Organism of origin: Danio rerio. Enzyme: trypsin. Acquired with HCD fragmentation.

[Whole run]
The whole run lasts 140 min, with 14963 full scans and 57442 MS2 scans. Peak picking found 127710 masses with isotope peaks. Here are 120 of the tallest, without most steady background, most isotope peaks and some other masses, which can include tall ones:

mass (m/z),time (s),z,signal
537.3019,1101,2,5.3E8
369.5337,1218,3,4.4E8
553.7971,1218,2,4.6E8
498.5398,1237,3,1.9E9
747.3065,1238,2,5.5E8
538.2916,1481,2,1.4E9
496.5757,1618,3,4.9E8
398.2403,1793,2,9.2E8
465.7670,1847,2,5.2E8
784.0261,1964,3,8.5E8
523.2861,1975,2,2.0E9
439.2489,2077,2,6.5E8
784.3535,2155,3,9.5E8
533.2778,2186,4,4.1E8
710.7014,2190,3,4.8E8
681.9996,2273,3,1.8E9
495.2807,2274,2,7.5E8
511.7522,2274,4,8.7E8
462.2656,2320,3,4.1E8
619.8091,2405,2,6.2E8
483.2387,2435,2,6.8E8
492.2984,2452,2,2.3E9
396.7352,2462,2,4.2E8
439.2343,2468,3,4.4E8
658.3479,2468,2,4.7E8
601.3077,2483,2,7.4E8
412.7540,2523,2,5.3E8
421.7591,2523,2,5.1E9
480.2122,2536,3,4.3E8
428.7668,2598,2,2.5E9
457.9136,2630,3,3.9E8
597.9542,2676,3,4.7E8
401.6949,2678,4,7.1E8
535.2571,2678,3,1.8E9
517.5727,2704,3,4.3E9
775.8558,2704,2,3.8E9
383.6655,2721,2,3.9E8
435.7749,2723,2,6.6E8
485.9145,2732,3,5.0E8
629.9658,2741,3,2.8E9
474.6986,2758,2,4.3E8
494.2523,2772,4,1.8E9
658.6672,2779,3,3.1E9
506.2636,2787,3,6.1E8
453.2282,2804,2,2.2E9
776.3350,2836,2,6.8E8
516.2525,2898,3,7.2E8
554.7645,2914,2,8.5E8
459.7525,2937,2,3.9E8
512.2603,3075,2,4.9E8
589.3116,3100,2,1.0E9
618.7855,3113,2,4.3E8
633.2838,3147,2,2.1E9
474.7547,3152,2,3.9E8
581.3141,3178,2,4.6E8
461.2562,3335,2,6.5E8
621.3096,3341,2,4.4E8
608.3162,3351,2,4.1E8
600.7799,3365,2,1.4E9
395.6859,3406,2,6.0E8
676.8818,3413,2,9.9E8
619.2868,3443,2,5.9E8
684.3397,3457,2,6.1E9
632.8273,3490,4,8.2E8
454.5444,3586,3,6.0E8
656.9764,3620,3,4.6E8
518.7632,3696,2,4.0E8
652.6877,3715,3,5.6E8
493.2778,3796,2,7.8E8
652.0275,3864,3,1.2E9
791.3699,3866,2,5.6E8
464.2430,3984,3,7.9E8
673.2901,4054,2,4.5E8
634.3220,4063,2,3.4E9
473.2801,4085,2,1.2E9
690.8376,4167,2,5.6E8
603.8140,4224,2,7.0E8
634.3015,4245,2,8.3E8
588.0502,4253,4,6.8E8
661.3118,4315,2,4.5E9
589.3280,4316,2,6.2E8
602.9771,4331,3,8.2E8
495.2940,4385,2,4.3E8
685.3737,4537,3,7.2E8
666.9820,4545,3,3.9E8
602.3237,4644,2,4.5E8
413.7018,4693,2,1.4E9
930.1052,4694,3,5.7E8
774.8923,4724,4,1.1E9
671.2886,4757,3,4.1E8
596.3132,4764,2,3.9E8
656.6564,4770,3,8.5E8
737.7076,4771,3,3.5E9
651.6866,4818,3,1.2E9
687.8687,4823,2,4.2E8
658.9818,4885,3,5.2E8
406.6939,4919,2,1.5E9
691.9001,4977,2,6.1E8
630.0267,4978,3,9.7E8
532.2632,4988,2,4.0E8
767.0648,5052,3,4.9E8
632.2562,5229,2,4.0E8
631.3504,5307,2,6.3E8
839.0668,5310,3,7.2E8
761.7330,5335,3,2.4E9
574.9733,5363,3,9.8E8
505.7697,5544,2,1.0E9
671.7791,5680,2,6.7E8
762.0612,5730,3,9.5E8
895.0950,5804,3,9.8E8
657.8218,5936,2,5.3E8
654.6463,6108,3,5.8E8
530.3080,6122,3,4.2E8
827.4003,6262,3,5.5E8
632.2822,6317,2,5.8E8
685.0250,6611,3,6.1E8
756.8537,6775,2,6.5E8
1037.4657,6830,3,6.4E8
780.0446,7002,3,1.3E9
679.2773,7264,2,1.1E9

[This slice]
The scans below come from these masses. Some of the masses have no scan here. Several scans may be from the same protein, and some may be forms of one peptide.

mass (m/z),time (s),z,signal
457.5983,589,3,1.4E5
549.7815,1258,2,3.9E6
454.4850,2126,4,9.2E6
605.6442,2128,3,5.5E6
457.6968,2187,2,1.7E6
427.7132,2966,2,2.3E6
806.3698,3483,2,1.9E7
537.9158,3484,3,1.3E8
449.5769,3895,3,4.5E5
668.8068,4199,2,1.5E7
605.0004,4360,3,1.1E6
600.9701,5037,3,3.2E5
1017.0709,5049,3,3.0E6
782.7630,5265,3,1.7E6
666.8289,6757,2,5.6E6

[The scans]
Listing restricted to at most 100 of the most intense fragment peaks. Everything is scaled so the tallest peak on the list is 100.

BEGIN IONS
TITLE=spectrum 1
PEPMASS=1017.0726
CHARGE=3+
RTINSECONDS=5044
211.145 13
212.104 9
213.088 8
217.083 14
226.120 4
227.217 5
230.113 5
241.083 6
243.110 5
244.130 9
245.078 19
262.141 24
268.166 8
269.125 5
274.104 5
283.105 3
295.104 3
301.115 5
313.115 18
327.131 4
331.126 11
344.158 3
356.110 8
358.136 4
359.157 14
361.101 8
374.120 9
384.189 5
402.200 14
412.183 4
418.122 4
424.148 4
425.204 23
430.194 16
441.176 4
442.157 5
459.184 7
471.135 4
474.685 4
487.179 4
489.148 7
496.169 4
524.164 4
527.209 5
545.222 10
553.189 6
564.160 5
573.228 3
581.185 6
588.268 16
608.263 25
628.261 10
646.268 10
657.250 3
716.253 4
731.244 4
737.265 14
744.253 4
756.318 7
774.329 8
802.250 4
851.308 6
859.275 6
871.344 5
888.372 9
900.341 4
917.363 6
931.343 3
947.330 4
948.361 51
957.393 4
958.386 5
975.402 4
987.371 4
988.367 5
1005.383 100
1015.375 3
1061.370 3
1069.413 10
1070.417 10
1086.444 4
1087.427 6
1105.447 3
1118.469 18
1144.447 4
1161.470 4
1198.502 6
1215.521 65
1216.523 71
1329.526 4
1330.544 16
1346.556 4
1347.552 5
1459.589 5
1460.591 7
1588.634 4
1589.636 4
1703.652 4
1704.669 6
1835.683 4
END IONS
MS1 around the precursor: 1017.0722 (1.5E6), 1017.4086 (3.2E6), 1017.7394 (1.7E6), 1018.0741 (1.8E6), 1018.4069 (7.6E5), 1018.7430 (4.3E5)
Possible sequences: {"ADSGVDTQNSEGNADEEDPLGPNC[+45.9877]YYDK": "very likely, 90%"}
Interpreted peaks: 211.145 is int. PL, 212.104 is int. PN, 213.088 is int. DP, 217.083 is int. DT, 230.113 is int. TQ, 243.110 is int. QN, 244.130 is y2-H2O, 245.078 is int. DE, 262.141 is y2, 268.166 is int. PLG, 269.125 is int. GPN, 274.104 is b3, 283.105 is int. EGN-H2O, 301.115 is int. EGN, 313.115 is b4-H2O, 331.126 is b4, 344.158 is int. TQN, 356.110 is int. DEE-H2O, 358.136 is int. GNAD, 359.157 is int. DSGV, 361.101 is int. PNC[+45.9877], 374.120 is int. DEE, 402.200 is a5, 412.183 is b5-H2O, 418.122 is int. GPNC[+45.9877], 425.204 is y3, 430.194 is b5, 459.184 is int. DTQN, 474.685 is y7^2+, 489.148 is int. DEED, 524.164 is int. PNC[+45.9877]Y, 527.209 is b6-H2O, 545.222 is b6, 588.268 is y4, 608.263 is y10^2+, 628.261 is b7-H2O, 646.268 is b7, 737.265 is y5, 756.318 is b8-H2O, 774.329 is b8, 802.250 is int. PNC[+45.9877]YYD, 851.308 is y6, 871.344 is b9-NH3, 888.372 is b9, 931.343 is y7-NH3, 948.361 is y7, 957.393 is b10-H2O, 958.386 is b10-NH3, 975.402 is b10, 987.371 is y8-H2O, 988.367 is y8-H2O M+1, 1005.383 is y8, 1086.444 is b11-H2O, 1087.427 is b11-NH3, 1118.469 is y9, 1144.447 is b12-NH3, 1161.470 is b12, 1198.502 is y10-NH3, 1215.521 is y10, 1216.523 is y10 M+1, 1329.526 is b14-NH3, 1330.544 is y11, 1346.556 is b14, 1347.552 is b14 M+1, 1459.589 is y12, 1460.591 is y12 M+1, 1588.634 is y13, 1589.636 is y13 M+1, 1703.652 is y14, 1704.669 is y14 M+1

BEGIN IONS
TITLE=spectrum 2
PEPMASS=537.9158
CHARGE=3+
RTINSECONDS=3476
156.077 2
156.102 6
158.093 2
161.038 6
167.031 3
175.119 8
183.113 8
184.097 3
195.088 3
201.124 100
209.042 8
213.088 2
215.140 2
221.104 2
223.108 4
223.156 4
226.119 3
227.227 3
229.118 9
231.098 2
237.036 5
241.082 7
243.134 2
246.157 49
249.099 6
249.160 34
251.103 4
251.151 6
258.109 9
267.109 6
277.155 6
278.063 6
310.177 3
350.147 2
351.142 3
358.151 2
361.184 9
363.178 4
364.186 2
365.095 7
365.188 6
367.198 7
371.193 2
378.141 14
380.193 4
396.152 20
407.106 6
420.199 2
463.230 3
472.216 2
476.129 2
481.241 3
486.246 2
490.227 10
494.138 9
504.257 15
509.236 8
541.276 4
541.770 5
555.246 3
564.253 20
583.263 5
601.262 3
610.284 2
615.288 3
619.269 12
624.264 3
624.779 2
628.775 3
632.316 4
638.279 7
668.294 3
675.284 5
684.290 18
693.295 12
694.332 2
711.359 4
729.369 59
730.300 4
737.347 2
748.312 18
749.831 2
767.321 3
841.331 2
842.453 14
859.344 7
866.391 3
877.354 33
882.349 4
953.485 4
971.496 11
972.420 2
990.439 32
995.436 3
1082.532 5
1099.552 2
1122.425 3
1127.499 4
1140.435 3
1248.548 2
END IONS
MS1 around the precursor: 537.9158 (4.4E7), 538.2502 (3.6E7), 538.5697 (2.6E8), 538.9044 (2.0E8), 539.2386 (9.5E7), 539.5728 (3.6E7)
Possible sequences: {"LYSC[+45.9877]QELPQHGYK": "toss-up, 40%"}
Interpreted peaks: 249.160 is a2, 277.155 is b2, 310.177 is y2, 358.151 is int. HGY, 363.178 is int. PQH, 364.186 is b3, 365.095 is int. SC[+45.9877]Q, 365.188 is y6^2+, 367.198 is y3, 371.193 is int. QEL, 407.106 is int. C[+45.9877]QE, 420.199 is int. PQHG, 486.246 is y8^2+, 494.138 is int. SC[+45.9877]QE, 504.257 is y4, 541.276 is y9-H2O^2+, 541.770 is y9-NH3^2+, 583.263 is int. PQHGY, 615.288 is y5-NH3, 624.779 is y10^2+, 632.316 is y5, 668.294 is y11^2+, 729.369 is y6, 749.831 is y12^2+, 842.453 is y7, 953.485 is y8-H2O, 971.496 is y8, 1082.532 is y9-NH3, 1099.552 is y9, 1248.548 is y10

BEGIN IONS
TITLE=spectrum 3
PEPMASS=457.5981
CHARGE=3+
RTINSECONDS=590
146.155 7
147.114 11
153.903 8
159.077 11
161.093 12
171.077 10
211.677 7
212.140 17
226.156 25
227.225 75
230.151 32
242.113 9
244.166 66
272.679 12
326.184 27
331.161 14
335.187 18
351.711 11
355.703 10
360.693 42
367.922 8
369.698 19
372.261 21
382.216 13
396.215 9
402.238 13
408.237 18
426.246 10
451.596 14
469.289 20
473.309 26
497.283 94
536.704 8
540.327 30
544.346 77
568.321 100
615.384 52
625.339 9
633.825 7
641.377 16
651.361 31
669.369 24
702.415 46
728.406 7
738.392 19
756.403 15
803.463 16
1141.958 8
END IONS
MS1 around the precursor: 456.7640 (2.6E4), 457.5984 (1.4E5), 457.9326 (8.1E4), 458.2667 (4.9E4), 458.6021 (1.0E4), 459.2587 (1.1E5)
Possible sequences: {"RPATAATSAATKPK": "near certain, 99%"}
Interpreted peaks: 147.114 is y1, 159.077 is int. SA, 212.140 is int. TK-H2O, 226.156 is y2-H2O, 230.151 is int. TK, 244.166 is y2, 272.679 is y5^2+, 326.184 is b7-H2O^2+, 331.161 is int. AATS, 335.187 is b7^2+, 351.711 is y7^2+, 369.698 is b8-H2O^2+, 372.261 is y3, 402.238 is y8^2+, 408.237 is b4-H2O, 426.246 is b4, 451.596 is parent-H2O^3+, 469.289 is a5, 473.309 is y4, 497.283 is b5, 540.327 is a6, 544.346 is y5, 568.321 is b6, 615.384 is y6, 641.377 is a7, 651.361 is b7-H2O, 669.369 is b7, 702.415 is y7, 728.406 is a8, 738.392 is b8-H2O, 756.403 is b8, 803.463 is y8

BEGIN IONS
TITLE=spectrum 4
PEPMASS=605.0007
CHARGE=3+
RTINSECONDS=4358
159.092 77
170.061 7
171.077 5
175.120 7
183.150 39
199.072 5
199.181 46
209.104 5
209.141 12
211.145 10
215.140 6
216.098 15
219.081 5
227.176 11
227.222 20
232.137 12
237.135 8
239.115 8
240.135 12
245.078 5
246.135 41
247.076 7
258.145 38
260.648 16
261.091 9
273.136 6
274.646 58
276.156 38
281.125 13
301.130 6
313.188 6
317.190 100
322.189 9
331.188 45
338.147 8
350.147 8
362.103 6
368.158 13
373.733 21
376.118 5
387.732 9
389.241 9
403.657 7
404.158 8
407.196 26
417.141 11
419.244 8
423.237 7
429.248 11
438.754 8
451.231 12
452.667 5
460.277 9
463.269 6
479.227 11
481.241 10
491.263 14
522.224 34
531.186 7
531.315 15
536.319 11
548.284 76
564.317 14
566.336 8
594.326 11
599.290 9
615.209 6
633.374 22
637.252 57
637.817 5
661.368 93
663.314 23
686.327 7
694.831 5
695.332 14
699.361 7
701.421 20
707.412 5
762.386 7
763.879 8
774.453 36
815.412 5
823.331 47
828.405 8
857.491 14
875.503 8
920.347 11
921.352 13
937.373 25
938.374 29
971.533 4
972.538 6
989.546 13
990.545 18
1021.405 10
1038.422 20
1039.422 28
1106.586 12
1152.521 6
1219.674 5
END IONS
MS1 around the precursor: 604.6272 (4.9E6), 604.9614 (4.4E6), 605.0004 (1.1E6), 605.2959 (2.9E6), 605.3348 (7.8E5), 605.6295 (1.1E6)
Possible sequences: {"LLETHIYNQGLAAIEK": "very likely, 90%"}
Interpreted peaks: 199.181 is a2, 227.176 is b2, 258.145 is y2-H2O, 276.156 is y2, 389.241 is y3, 460.277 is y4, 531.315 is y5, 548.284 is b9-NH3^2+, 594.326 is b5, 701.421 is y7, 707.412 is b6, 1106.586 is y10, 1219.674 is y11

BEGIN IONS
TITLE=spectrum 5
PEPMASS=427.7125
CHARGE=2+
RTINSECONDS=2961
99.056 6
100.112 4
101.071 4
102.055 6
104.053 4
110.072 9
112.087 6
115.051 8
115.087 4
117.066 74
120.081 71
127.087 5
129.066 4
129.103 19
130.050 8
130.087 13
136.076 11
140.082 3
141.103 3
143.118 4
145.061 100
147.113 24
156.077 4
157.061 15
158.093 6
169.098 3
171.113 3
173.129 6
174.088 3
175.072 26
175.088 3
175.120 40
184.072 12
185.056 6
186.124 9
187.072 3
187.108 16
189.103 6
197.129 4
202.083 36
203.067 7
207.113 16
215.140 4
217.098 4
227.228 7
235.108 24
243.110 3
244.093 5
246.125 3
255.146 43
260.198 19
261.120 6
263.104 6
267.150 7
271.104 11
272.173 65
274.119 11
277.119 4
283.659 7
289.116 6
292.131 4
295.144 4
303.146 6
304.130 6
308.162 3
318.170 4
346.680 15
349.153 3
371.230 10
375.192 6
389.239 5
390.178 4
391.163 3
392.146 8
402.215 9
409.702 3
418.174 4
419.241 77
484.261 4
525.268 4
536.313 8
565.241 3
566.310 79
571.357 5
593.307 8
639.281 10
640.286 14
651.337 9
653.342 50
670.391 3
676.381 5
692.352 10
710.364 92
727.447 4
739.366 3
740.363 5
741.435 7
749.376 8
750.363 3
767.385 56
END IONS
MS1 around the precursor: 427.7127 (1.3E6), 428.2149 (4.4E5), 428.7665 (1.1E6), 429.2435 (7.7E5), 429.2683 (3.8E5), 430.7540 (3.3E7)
Possible sequences: {"SGGSFFPR": "near certain, 99%"}
Interpreted peaks: 112.087 is immonium R-NH3, 115.051 is int. GG, 117.066 is a2, 120.081 is immonium F, 145.061 is b2, 158.093 is y1-NH3, 174.088 is a3, 175.120 is y1, 184.072 is b3-H2O, 202.083 is b3, 207.113 is int. SF-CO, 217.098 is int. SF-H2O, 235.108 is int. SF, 255.146 is y2-NH3, 261.120 is a4, 267.150 is int. FF-CO, 271.104 is b4-H2O, 272.173 is y2, 274.119 is int. GSF-H2O, 283.659 is y4^2+, 289.116 is b4, 292.131 is int. GSF, 295.144 is int. FF, 318.170 is y5-H2O^2+, 346.680 is y6-H2O^2+, 349.153 is int. GGSF, 375.192 is y7-H2O^2+, 402.215 is y3-NH3, 418.174 is b5-H2O, 419.241 is y3, 565.241 is b6-H2O, 566.310 is y4, 653.342 is y5, 692.352 is y6-H2O, 710.364 is y6, 749.376 is y7-H2O, 750.363 is y7-NH3, 767.385 is y7

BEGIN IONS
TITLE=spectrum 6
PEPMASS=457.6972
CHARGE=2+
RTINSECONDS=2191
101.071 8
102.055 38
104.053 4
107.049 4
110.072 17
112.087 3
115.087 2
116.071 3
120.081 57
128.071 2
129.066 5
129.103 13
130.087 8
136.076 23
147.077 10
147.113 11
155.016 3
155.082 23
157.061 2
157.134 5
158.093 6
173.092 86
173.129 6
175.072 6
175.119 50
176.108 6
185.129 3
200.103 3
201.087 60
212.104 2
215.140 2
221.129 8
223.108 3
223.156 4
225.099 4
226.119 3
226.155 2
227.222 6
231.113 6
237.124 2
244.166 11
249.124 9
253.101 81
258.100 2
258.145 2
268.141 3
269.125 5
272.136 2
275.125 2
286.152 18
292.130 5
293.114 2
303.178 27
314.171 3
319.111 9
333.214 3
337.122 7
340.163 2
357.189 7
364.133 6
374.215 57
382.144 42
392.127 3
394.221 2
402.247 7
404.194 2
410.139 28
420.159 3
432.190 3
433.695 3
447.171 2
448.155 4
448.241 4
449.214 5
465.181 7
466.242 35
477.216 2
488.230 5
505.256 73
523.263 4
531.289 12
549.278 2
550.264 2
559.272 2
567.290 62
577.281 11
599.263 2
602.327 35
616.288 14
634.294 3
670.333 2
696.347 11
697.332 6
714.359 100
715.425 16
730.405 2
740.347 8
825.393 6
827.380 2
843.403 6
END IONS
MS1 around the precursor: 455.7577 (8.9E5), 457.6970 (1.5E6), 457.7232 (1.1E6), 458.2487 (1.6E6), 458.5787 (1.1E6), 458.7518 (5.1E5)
Possible sequences: unidentified

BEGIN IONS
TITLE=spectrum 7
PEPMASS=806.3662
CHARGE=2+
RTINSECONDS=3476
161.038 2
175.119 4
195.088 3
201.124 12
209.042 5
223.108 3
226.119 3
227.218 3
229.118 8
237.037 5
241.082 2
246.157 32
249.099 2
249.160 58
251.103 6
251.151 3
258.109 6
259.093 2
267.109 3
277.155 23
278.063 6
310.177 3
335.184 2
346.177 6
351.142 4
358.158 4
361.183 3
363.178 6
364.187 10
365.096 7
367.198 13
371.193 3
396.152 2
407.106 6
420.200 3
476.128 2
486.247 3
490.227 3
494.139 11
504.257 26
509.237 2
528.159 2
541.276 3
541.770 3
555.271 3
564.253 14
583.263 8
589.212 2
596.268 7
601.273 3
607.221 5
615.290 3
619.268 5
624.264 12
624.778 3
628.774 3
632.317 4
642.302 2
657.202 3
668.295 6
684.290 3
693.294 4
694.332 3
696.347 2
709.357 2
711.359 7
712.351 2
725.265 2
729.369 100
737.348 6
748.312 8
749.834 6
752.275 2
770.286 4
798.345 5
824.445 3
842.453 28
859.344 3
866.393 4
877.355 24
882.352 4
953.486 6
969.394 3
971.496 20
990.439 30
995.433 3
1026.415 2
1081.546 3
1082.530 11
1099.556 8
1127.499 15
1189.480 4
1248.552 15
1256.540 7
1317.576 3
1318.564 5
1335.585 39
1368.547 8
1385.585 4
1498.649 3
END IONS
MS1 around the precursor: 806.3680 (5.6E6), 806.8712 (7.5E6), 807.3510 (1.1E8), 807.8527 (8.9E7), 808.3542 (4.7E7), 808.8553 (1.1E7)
Possible sequences: {"LYSC[+45.9877]QELPQHGYK": "toss-up, 40%"}
Interpreted peaks: 195.088 is int. HG, 209.042 is int. SC[+45.9877]-CO, 223.108 is int. YS-CO, 226.119 is int. PQ, 237.037 is int. SC[+45.9877], 249.160 is a2, 251.103 is int. YS, 258.109 is int. QE, 277.155 is b2, 278.063 is int. C[+45.9877]Q, 310.177 is y2, 346.177 is b3-H2O, 363.178 is int. PQH, 364.187 is b3, 365.096 is int. SC[+45.9877]Q, 367.198 is y3, 371.193 is int. QEL, 407.106 is int. C[+45.9877]QE, 420.200 is int. PQHG, 486.247 is y8^2+, 494.139 is int. SC[+45.9877]QE, 504.257 is y4, 528.159 is int. YSC[+45.9877]Q, 541.276 is y9-H2O^2+, 541.770 is y9-NH3^2+, 583.263 is int. PQHGY, 615.290 is y5-NH3, 624.778 is y10^2+, 632.317 is y5, 668.295 is y11^2+, 729.369 is y6, 749.834 is y12^2+, 752.275 is b6-H2O, 770.286 is b6, 842.453 is y7, 953.486 is y8-H2O, 971.496 is y8, 1081.546 is y9-H2O, 1082.530 is y9-NH3, 1099.556 is y9, 1248.552 is y10, 1317.576 is y11-H2O, 1318.564 is y11-NH3, 1335.585 is y11, 1498.649 is y12

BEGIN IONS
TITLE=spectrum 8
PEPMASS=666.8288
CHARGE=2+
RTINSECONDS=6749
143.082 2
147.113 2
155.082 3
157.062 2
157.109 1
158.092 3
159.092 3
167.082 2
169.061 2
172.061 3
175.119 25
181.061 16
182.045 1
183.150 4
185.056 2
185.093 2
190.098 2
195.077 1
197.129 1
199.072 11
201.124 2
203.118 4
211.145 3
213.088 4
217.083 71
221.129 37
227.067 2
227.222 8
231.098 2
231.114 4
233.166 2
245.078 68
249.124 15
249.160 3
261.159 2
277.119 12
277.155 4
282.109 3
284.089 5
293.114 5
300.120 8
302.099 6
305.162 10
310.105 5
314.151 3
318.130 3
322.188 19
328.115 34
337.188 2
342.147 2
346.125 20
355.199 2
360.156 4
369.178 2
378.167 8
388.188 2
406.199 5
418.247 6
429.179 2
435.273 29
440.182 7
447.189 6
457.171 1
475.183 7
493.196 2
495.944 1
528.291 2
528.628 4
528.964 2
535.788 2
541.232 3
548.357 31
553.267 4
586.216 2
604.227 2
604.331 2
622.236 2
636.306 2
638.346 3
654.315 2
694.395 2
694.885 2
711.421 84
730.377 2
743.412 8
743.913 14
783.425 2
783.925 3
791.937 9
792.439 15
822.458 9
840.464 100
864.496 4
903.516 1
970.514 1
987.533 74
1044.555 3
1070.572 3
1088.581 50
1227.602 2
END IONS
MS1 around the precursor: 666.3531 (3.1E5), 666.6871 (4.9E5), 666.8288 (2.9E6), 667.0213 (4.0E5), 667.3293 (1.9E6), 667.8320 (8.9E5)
Possible sequences: {"DETFEYIIFR": "near certain, 99%"}
Interpreted peaks: 157.109 is y1-H2O, 158.092 is y1-NH3, 175.119 is y1, 213.088 is int. ET-H2O, 217.083 is a2, 221.129 is int. TF-CO, 227.067 is b2-H2O, 231.098 is int. ET, 231.114 is int. TF-H2O, 233.166 is int. IF-CO, 245.078 is b2, 249.124 is int. TF, 249.160 is int. YI-CO, 261.159 is int. IF, 277.119 is int. FE, 277.155 is int. YI, 293.114 is int. EY, 305.162 is y2-NH3, 318.130 is a3, 322.188 is y2, 328.115 is b3-H2O, 346.125 is b3, 360.156 is int. ETF-H2O, 378.167 is int. ETF, 388.188 is int. EYI-H2O, 406.199 is int. EYI, 418.247 is y3-NH3, 435.273 is y3, 440.182 is int. FEY, 475.183 is b4-H2O, 493.196 is b4, 535.788 is y8-H2O^2+, 541.232 is int. TFEY, 548.357 is y4, 553.267 is int. FEYI, 604.227 is b5-H2O, 622.236 is b5, 694.395 is y5-NH3, 711.421 is y5, 822.458 is y6-H2O, 840.464 is y6, 970.514 is y7-NH3, 987.533 is y7, 1070.572 is y8-H2O, 1088.581 is y8

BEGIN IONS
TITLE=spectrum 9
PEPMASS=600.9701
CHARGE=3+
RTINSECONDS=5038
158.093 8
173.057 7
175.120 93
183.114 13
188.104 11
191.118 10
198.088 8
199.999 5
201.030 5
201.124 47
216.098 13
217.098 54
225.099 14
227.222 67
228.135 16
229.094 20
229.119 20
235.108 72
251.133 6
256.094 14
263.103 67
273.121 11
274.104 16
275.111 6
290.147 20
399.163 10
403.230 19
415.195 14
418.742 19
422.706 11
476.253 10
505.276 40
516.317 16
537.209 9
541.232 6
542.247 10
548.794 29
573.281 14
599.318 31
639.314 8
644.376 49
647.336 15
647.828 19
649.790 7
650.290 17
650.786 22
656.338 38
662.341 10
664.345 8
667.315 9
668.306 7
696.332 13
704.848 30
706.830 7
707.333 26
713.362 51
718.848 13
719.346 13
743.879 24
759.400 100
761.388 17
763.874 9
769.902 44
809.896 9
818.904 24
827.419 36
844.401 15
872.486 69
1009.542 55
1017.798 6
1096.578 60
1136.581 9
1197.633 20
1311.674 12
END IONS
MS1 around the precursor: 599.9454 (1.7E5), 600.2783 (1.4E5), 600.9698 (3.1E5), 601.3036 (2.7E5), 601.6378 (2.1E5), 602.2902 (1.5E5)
Possible sequences: {"FDLNNTSHIDQLLDR": "near certain, 99%"}
Interpreted peaks: 158.093 is y1-NH3, 175.120 is y1, 188.104 is int. NT-CO, 198.088 is int. NT-H2O, 201.124 is int. DL-CO, 216.098 is int. NT, 225.099 is int. SH, 228.135 is int. LN, 229.094 is int. NN, 229.119 is int. DL, 235.108 is a2, 263.103 is b2, 273.121 is y2-NH3, 290.147 is y2, 403.230 is y3, 505.276 is y8^2+, 516.317 is y4, 548.794 is y9^2+, 599.318 is y10^2+, 644.376 is y5, 647.336 is y11-H2O^2+, 647.828 is y11-NH3^2+, 656.338 is y11^2+, 704.848 is y12-NH3^2+, 713.362 is y12^2+, 759.400 is y6, 761.388 is y13-NH3^2+, 769.902 is y13^2+, 818.904 is y14-NH3^2+, 827.419 is y14^2+, 872.486 is y7, 1009.542 is y8, 1096.578 is y9, 1197.633 is y10, 1311.674 is y11

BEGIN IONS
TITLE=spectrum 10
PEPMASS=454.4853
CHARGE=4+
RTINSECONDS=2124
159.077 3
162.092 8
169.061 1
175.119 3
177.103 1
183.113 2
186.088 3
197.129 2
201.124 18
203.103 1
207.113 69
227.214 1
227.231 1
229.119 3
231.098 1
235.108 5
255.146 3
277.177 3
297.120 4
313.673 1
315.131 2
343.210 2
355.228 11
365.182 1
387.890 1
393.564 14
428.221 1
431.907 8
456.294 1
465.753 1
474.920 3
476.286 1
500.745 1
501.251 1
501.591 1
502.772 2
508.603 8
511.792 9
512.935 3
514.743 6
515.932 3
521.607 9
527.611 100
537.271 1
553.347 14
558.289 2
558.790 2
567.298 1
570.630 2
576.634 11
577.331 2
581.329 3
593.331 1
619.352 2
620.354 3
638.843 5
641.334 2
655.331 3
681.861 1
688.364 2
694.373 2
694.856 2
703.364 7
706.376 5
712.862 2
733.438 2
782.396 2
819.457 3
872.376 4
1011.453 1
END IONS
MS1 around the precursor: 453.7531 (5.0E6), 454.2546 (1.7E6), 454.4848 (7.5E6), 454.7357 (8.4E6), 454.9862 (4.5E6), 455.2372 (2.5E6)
Possible sequences: {"SFGTEDRPTDRPIAPR": "near certain, 99%"}
Interpreted peaks: 159.077 is int. GT, 175.119 is y1, 203.103 is int. TE-CO, 207.113 is a2, 231.098 is int. TE, 235.108 is b2, 255.146 is y2-NH3, 277.177 is y5^2+, 343.210 is y3, 355.228 is y6^2+, 393.564 is y10^3+, 431.907 is y11^3+, 456.294 is y4, 474.920 is y12^3+, 508.603 is y13^3+, 511.792 is y9^2+, 527.611 is y14^3+, 553.347 is y5, 576.634 is y15^3+, 581.329 is y10-NH3^2+, 638.843 is y11-NH3^2+, 703.364 is y12-NH3^2+, 782.396 is y14-NH3^2+

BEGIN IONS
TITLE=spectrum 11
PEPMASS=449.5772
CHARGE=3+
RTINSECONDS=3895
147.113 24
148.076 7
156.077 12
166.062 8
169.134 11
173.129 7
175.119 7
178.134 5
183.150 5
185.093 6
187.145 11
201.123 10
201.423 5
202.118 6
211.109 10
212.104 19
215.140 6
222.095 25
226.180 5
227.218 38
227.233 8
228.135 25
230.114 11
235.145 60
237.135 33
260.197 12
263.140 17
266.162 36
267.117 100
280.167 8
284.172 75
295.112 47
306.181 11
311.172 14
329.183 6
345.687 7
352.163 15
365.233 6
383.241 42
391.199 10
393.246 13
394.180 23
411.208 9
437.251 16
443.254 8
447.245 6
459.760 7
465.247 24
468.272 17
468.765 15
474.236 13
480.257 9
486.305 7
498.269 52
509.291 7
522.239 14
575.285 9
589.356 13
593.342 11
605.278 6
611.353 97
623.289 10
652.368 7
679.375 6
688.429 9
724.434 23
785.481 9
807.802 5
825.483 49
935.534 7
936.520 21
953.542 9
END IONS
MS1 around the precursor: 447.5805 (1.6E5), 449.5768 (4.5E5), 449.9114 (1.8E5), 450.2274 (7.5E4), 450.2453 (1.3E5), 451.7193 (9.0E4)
Possible sequences: {"MYVQTILDVHK": "near certain, 99%"}
Interpreted peaks: 147.113 is y1, 187.145 is int. TI-CO, 202.118 is int. QT-CO, 212.104 is int. QT-H2O, 215.140 is int. TI, 228.135 is int. VQ, 230.114 is int. QT, 235.145 is int. YV-CO, 237.135 is int. VH, 263.140 is int. YV, 266.162 is y2-H2O, 267.117 is a2, 284.172 is y2, 295.112 is b2, 306.181 is y5^2+, 311.172 is int. VQT-H2O, 329.183 is int. VQT, 352.163 is int. DVH, 365.233 is y3-H2O, 383.241 is y3, 391.199 is int. YVQ, 394.180 is b3, 465.247 is int. LDVH, 468.272 is y8-H2O^2+, 468.765 is y8-NH3^2+, 480.257 is y4-H2O, 498.269 is y4, 522.239 is b4, 593.342 is y5-H2O, 605.278 is b5-H2O, 611.353 is y5, 623.289 is b5, 724.434 is y6, 825.483 is y7, 935.534 is y8-H2O, 936.520 is y8-NH3, 953.542 is y8

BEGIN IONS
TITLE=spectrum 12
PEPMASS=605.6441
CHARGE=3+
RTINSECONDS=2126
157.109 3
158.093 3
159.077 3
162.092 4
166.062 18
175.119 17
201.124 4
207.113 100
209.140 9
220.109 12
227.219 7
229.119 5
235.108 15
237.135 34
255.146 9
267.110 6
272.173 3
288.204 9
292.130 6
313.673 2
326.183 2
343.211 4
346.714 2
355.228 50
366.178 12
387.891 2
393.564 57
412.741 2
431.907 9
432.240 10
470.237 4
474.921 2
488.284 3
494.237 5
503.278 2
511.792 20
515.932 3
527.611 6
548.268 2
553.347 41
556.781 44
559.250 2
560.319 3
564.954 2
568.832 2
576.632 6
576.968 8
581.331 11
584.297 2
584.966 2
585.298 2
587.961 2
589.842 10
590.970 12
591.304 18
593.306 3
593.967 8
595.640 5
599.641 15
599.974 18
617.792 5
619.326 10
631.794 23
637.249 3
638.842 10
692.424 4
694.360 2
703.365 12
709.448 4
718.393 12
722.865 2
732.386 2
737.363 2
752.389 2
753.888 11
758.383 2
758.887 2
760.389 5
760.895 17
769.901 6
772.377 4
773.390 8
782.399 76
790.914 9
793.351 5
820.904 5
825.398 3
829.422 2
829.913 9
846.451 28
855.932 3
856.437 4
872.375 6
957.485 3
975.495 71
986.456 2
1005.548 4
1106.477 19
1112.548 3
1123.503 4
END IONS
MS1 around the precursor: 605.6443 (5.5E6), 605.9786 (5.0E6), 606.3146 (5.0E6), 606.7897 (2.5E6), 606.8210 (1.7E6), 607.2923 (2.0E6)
The same neutral mass as scan 10, in a different charge state and at about the same time. Shared peaks include that scan's b2, y1, y3, y5, y6^2+, y9^2+, y14^3+ and y15^3+.
Possible sequences: {"SFGTEDRPTDRPIAPR": "near certain, 99%"}
Interpreted peaks: 157.109 is y1-H2O, 158.093 is y1-NH3, 159.077 is int. GT, 175.119 is y1, 207.113 is a2, 235.108 is b2, 255.146 is y2-NH3, 272.173 is y2, 292.130 is b3, 326.183 is y3-NH3, 343.211 is y3, 346.714 is y6-NH3^2+, 355.228 is y6^2+, 412.741 is y7^2+, 470.237 is int. DRPT, 503.278 is y9-NH3^2+, 511.792 is y9^2+, 527.611 is y14^3+, 553.347 is y5, 576.632 is y15^3+, 576.968 is y15^3+ M+1, 581.331 is y10-NH3^2+, 589.842 is y10^2+, 599.641 is parent-H2O^3+, 599.974 is parent-NH3^3+, 631.794 is b11^2+, 637.249 is b6, 638.842 is y11-NH3^2+, 692.424 is y6-NH3, 703.365 is y12-NH3^2+, 709.448 is y6, 753.888 is y13-NH3^2+, 772.377 is b14^2+, 782.399 is y14-NH3^2+, 790.914 is y14^2+, 793.351 is b7, 820.904 is b15^2+, 855.932 is y15-NH3^2+, 856.437 is y15-NH3^2+ M+1, 1005.548 is y9-NH3, 1106.477 is b10
Another precursor seems to contribute: VHEQVMAEIR (2+, m/z 606.31): 237.135 is b2, 288.204 is y2, 366.178 is b3, 488.284 is y4, 494.237 is b4, 593.306 is b5, 619.326 is y5, 718.393 is y6, 846.451 is y7, 975.495 is y8, 1112.548 is y9

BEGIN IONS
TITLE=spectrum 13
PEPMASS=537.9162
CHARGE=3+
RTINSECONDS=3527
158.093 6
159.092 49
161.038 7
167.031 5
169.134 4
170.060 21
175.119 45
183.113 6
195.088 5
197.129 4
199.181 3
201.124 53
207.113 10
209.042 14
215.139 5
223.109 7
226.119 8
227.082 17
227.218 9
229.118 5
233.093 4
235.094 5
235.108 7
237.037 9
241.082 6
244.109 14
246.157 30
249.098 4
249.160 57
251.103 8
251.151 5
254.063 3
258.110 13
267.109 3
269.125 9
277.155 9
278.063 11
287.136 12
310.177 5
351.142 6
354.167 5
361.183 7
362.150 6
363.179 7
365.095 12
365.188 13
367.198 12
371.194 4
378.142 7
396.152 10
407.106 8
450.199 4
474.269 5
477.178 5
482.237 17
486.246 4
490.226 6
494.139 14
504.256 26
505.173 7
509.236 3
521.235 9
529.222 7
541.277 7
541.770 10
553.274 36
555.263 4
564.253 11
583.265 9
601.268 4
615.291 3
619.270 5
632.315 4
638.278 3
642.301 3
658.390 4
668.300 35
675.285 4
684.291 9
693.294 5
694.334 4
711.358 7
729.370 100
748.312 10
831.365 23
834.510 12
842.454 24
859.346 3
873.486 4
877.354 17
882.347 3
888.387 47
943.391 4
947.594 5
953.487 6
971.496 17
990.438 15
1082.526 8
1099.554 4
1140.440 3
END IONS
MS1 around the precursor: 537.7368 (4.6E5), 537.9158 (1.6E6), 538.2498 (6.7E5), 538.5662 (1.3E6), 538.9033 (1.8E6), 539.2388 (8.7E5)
Possible sequences: {"LYSC[+45.9877]QELPQHGYK": "toss-up, 40%"}
Interpreted peaks: 249.160 is a2, 277.155 is b2, 310.177 is y2, 363.179 is int. PQH, 365.095 is int. SC[+45.9877]Q, 365.188 is y6^2+, 367.198 is y3, 371.194 is int. QEL, 407.106 is int. C[+45.9877]QE, 486.246 is y4-H2O, 494.139 is int. SC[+45.9877]QE, 504.256 is y4, 541.277 is y9-H2O^2+, 541.770 is y9-NH3^2+, 583.265 is int. PQHGY, 615.291 is y5-NH3, 632.315 is y5, 668.300 is y11^2+, 729.370 is y6, 842.454 is y7, 953.487 is y8-H2O, 971.496 is y8, 1082.526 is y9-NH3, 1099.554 is y9

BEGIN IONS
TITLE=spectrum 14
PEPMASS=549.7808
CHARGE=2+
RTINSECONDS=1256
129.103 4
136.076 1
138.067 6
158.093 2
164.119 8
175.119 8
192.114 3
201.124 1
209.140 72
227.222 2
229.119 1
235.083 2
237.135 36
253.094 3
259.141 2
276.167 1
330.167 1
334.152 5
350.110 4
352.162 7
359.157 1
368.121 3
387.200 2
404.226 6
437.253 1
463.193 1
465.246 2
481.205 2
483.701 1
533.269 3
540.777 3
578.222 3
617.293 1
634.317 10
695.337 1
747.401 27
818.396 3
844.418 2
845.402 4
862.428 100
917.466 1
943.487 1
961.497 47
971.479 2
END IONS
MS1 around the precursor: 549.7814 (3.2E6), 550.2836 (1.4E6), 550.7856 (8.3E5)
Possible sequences: {"HVDLTEQTR": "near certain, 99%"}
Interpreted peaks: 158.093 is y1-NH3, 175.119 is y1, 201.124 is int. DL-CO, 209.140 is a2, 229.119 is int. DL, 237.135 is b2, 259.141 is y2-NH3, 276.167 is y2, 330.167 is int. DLT, 334.152 is b3-H2O, 352.162 is b3, 359.157 is int. TEQ, 387.200 is y3-NH3, 404.226 is y3, 437.253 is a4, 465.246 is b4, 533.269 is y4, 540.777 is parent-H2O^2+, 617.293 is y5-NH3, 634.317 is y5, 695.337 is b6, 747.401 is y6, 844.418 is y7-H2O, 845.402 is y7-NH3, 862.428 is y7, 943.487 is y8-H2O, 961.497 is y8

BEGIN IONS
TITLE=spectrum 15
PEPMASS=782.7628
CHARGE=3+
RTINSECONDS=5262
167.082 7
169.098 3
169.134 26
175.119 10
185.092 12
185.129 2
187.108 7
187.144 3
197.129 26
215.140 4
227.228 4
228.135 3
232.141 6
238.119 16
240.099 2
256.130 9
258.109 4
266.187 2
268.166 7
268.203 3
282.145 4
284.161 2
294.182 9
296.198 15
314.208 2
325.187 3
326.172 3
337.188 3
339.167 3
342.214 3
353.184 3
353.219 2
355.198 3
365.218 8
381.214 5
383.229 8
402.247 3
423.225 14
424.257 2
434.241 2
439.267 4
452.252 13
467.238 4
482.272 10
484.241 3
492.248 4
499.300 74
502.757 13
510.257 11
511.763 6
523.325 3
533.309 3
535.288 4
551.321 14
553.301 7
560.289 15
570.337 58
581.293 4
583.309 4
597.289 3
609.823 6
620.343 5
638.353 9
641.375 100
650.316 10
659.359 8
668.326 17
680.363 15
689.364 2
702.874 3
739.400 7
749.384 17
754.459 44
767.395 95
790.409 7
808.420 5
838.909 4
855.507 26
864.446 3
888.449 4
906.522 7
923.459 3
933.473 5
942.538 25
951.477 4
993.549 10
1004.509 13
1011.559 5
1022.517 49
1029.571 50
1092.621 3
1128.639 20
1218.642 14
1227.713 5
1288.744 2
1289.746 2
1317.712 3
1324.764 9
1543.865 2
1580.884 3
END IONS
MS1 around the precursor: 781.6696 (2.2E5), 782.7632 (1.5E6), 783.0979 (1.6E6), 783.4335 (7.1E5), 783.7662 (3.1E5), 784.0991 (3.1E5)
Possible sequences: {"SPPVESAVPSAPVVSSTLAAPGLGR": "very likely, 95%"}
Interpreted peaks: 167.082 is b2-H2O, 169.098 is int. AP, 169.134 is int. PV-CO, 175.119 is y1, 185.092 is b2, 185.129 is int. LA, 187.108 is int. VS, 187.144 is int. TL-CO, 197.129 is int. PV, 215.140 is int. TL, 228.135 is int. GLG, 232.141 is y2, 238.119 is int. PSA-H2O, 256.130 is int. PSA, 268.166 is int. AVP, 282.145 is b3, 284.161 is int. VPS, 294.182 is int. PPV, 296.198 is int. PVV, 325.187 is int. PGLG, 326.172 is int. PVE, 353.184 is int. PSAP, 353.219 is a4, 355.198 is int. SAVP, 381.214 is b4, 383.229 is int. PVVS, 402.247 is y4, 423.225 is int. PPVE, 452.252 is int. PSAPV, 482.272 is y5-NH3, 484.241 is int. PVESA, 492.248 is b5-H2O, 499.300 is y5, 510.257 is b5, 551.321 is int. PSAPVV, 570.337 is y6, 581.293 is int. PPVESA, 583.309 is int. PVESAV, 597.289 is b6, 641.375 is y7, 650.316 is b7-H2O, 668.326 is b7, 739.400 is a8, 749.384 is b8-H2O, 754.459 is y8, 767.395 is b8, 855.507 is y9, 864.446 is b9, 933.473 is b10-H2O, 942.538 is y10, 951.477 is b10, 1004.509 is b11-H2O, 1011.559 is y11-H2O, 1022.517 is b11, 1029.571 is y11, 1128.639 is y12, 1218.642 is b13, 1227.713 is y13, 1317.712 is b14, 1324.764 is y14

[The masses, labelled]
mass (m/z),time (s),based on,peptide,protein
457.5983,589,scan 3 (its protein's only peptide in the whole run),RPATAATSAATKPK,prr36a (rests on one peptide)
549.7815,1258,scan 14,HVDLTEQTR,lsm14aa
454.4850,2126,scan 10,SFGTEDRPTDRPIAPR,lsm14aa
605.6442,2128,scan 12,SFGTEDRPTDRPIAPR,lsm14aa
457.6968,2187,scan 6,not assigned,-
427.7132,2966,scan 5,SGGSFFPR,lsm14aa
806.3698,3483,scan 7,LYSC[+45.9877]QELPQHGYK (only a guess),-
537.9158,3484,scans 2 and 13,LYSC[+45.9877]QELPQHGYK (only a guess),-
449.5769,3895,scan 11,MYVQTILDVHK,cul1a
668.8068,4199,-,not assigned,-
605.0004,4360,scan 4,LLETHIYNQGLAAIEK,cul1a
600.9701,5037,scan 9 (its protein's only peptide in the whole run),FDLNNTSHIDQLLDR,ppp6r2a (rests on one peptide)
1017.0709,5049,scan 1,ADSGVDTQNSEGNADEEDPLGPNC[+45.9877]YYDK,lsm14aa
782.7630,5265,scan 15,SPPVESAVPSAPVVSSTLAAPGLGR,lsm14aa
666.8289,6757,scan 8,DETFEYIIFR,lsm14aa

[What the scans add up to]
- Scans 1, 5, 8, 10, 12, 14 and 15: 6 peptides of LSM14A mRNA processing body assembly factor a isoform X1 (lsm14aa, A0A8M9PUV2). These scans cover residues 43-68, 186-210, 226-234, 335-362 and 382-389 of its 470 residues.
- Scans 4 and 11: 2 peptides of Cullin-1a isoform X1 (cul1a, A0AC58GFA4). These scans cover residues 340-355 and 366-376 of its 777 residues.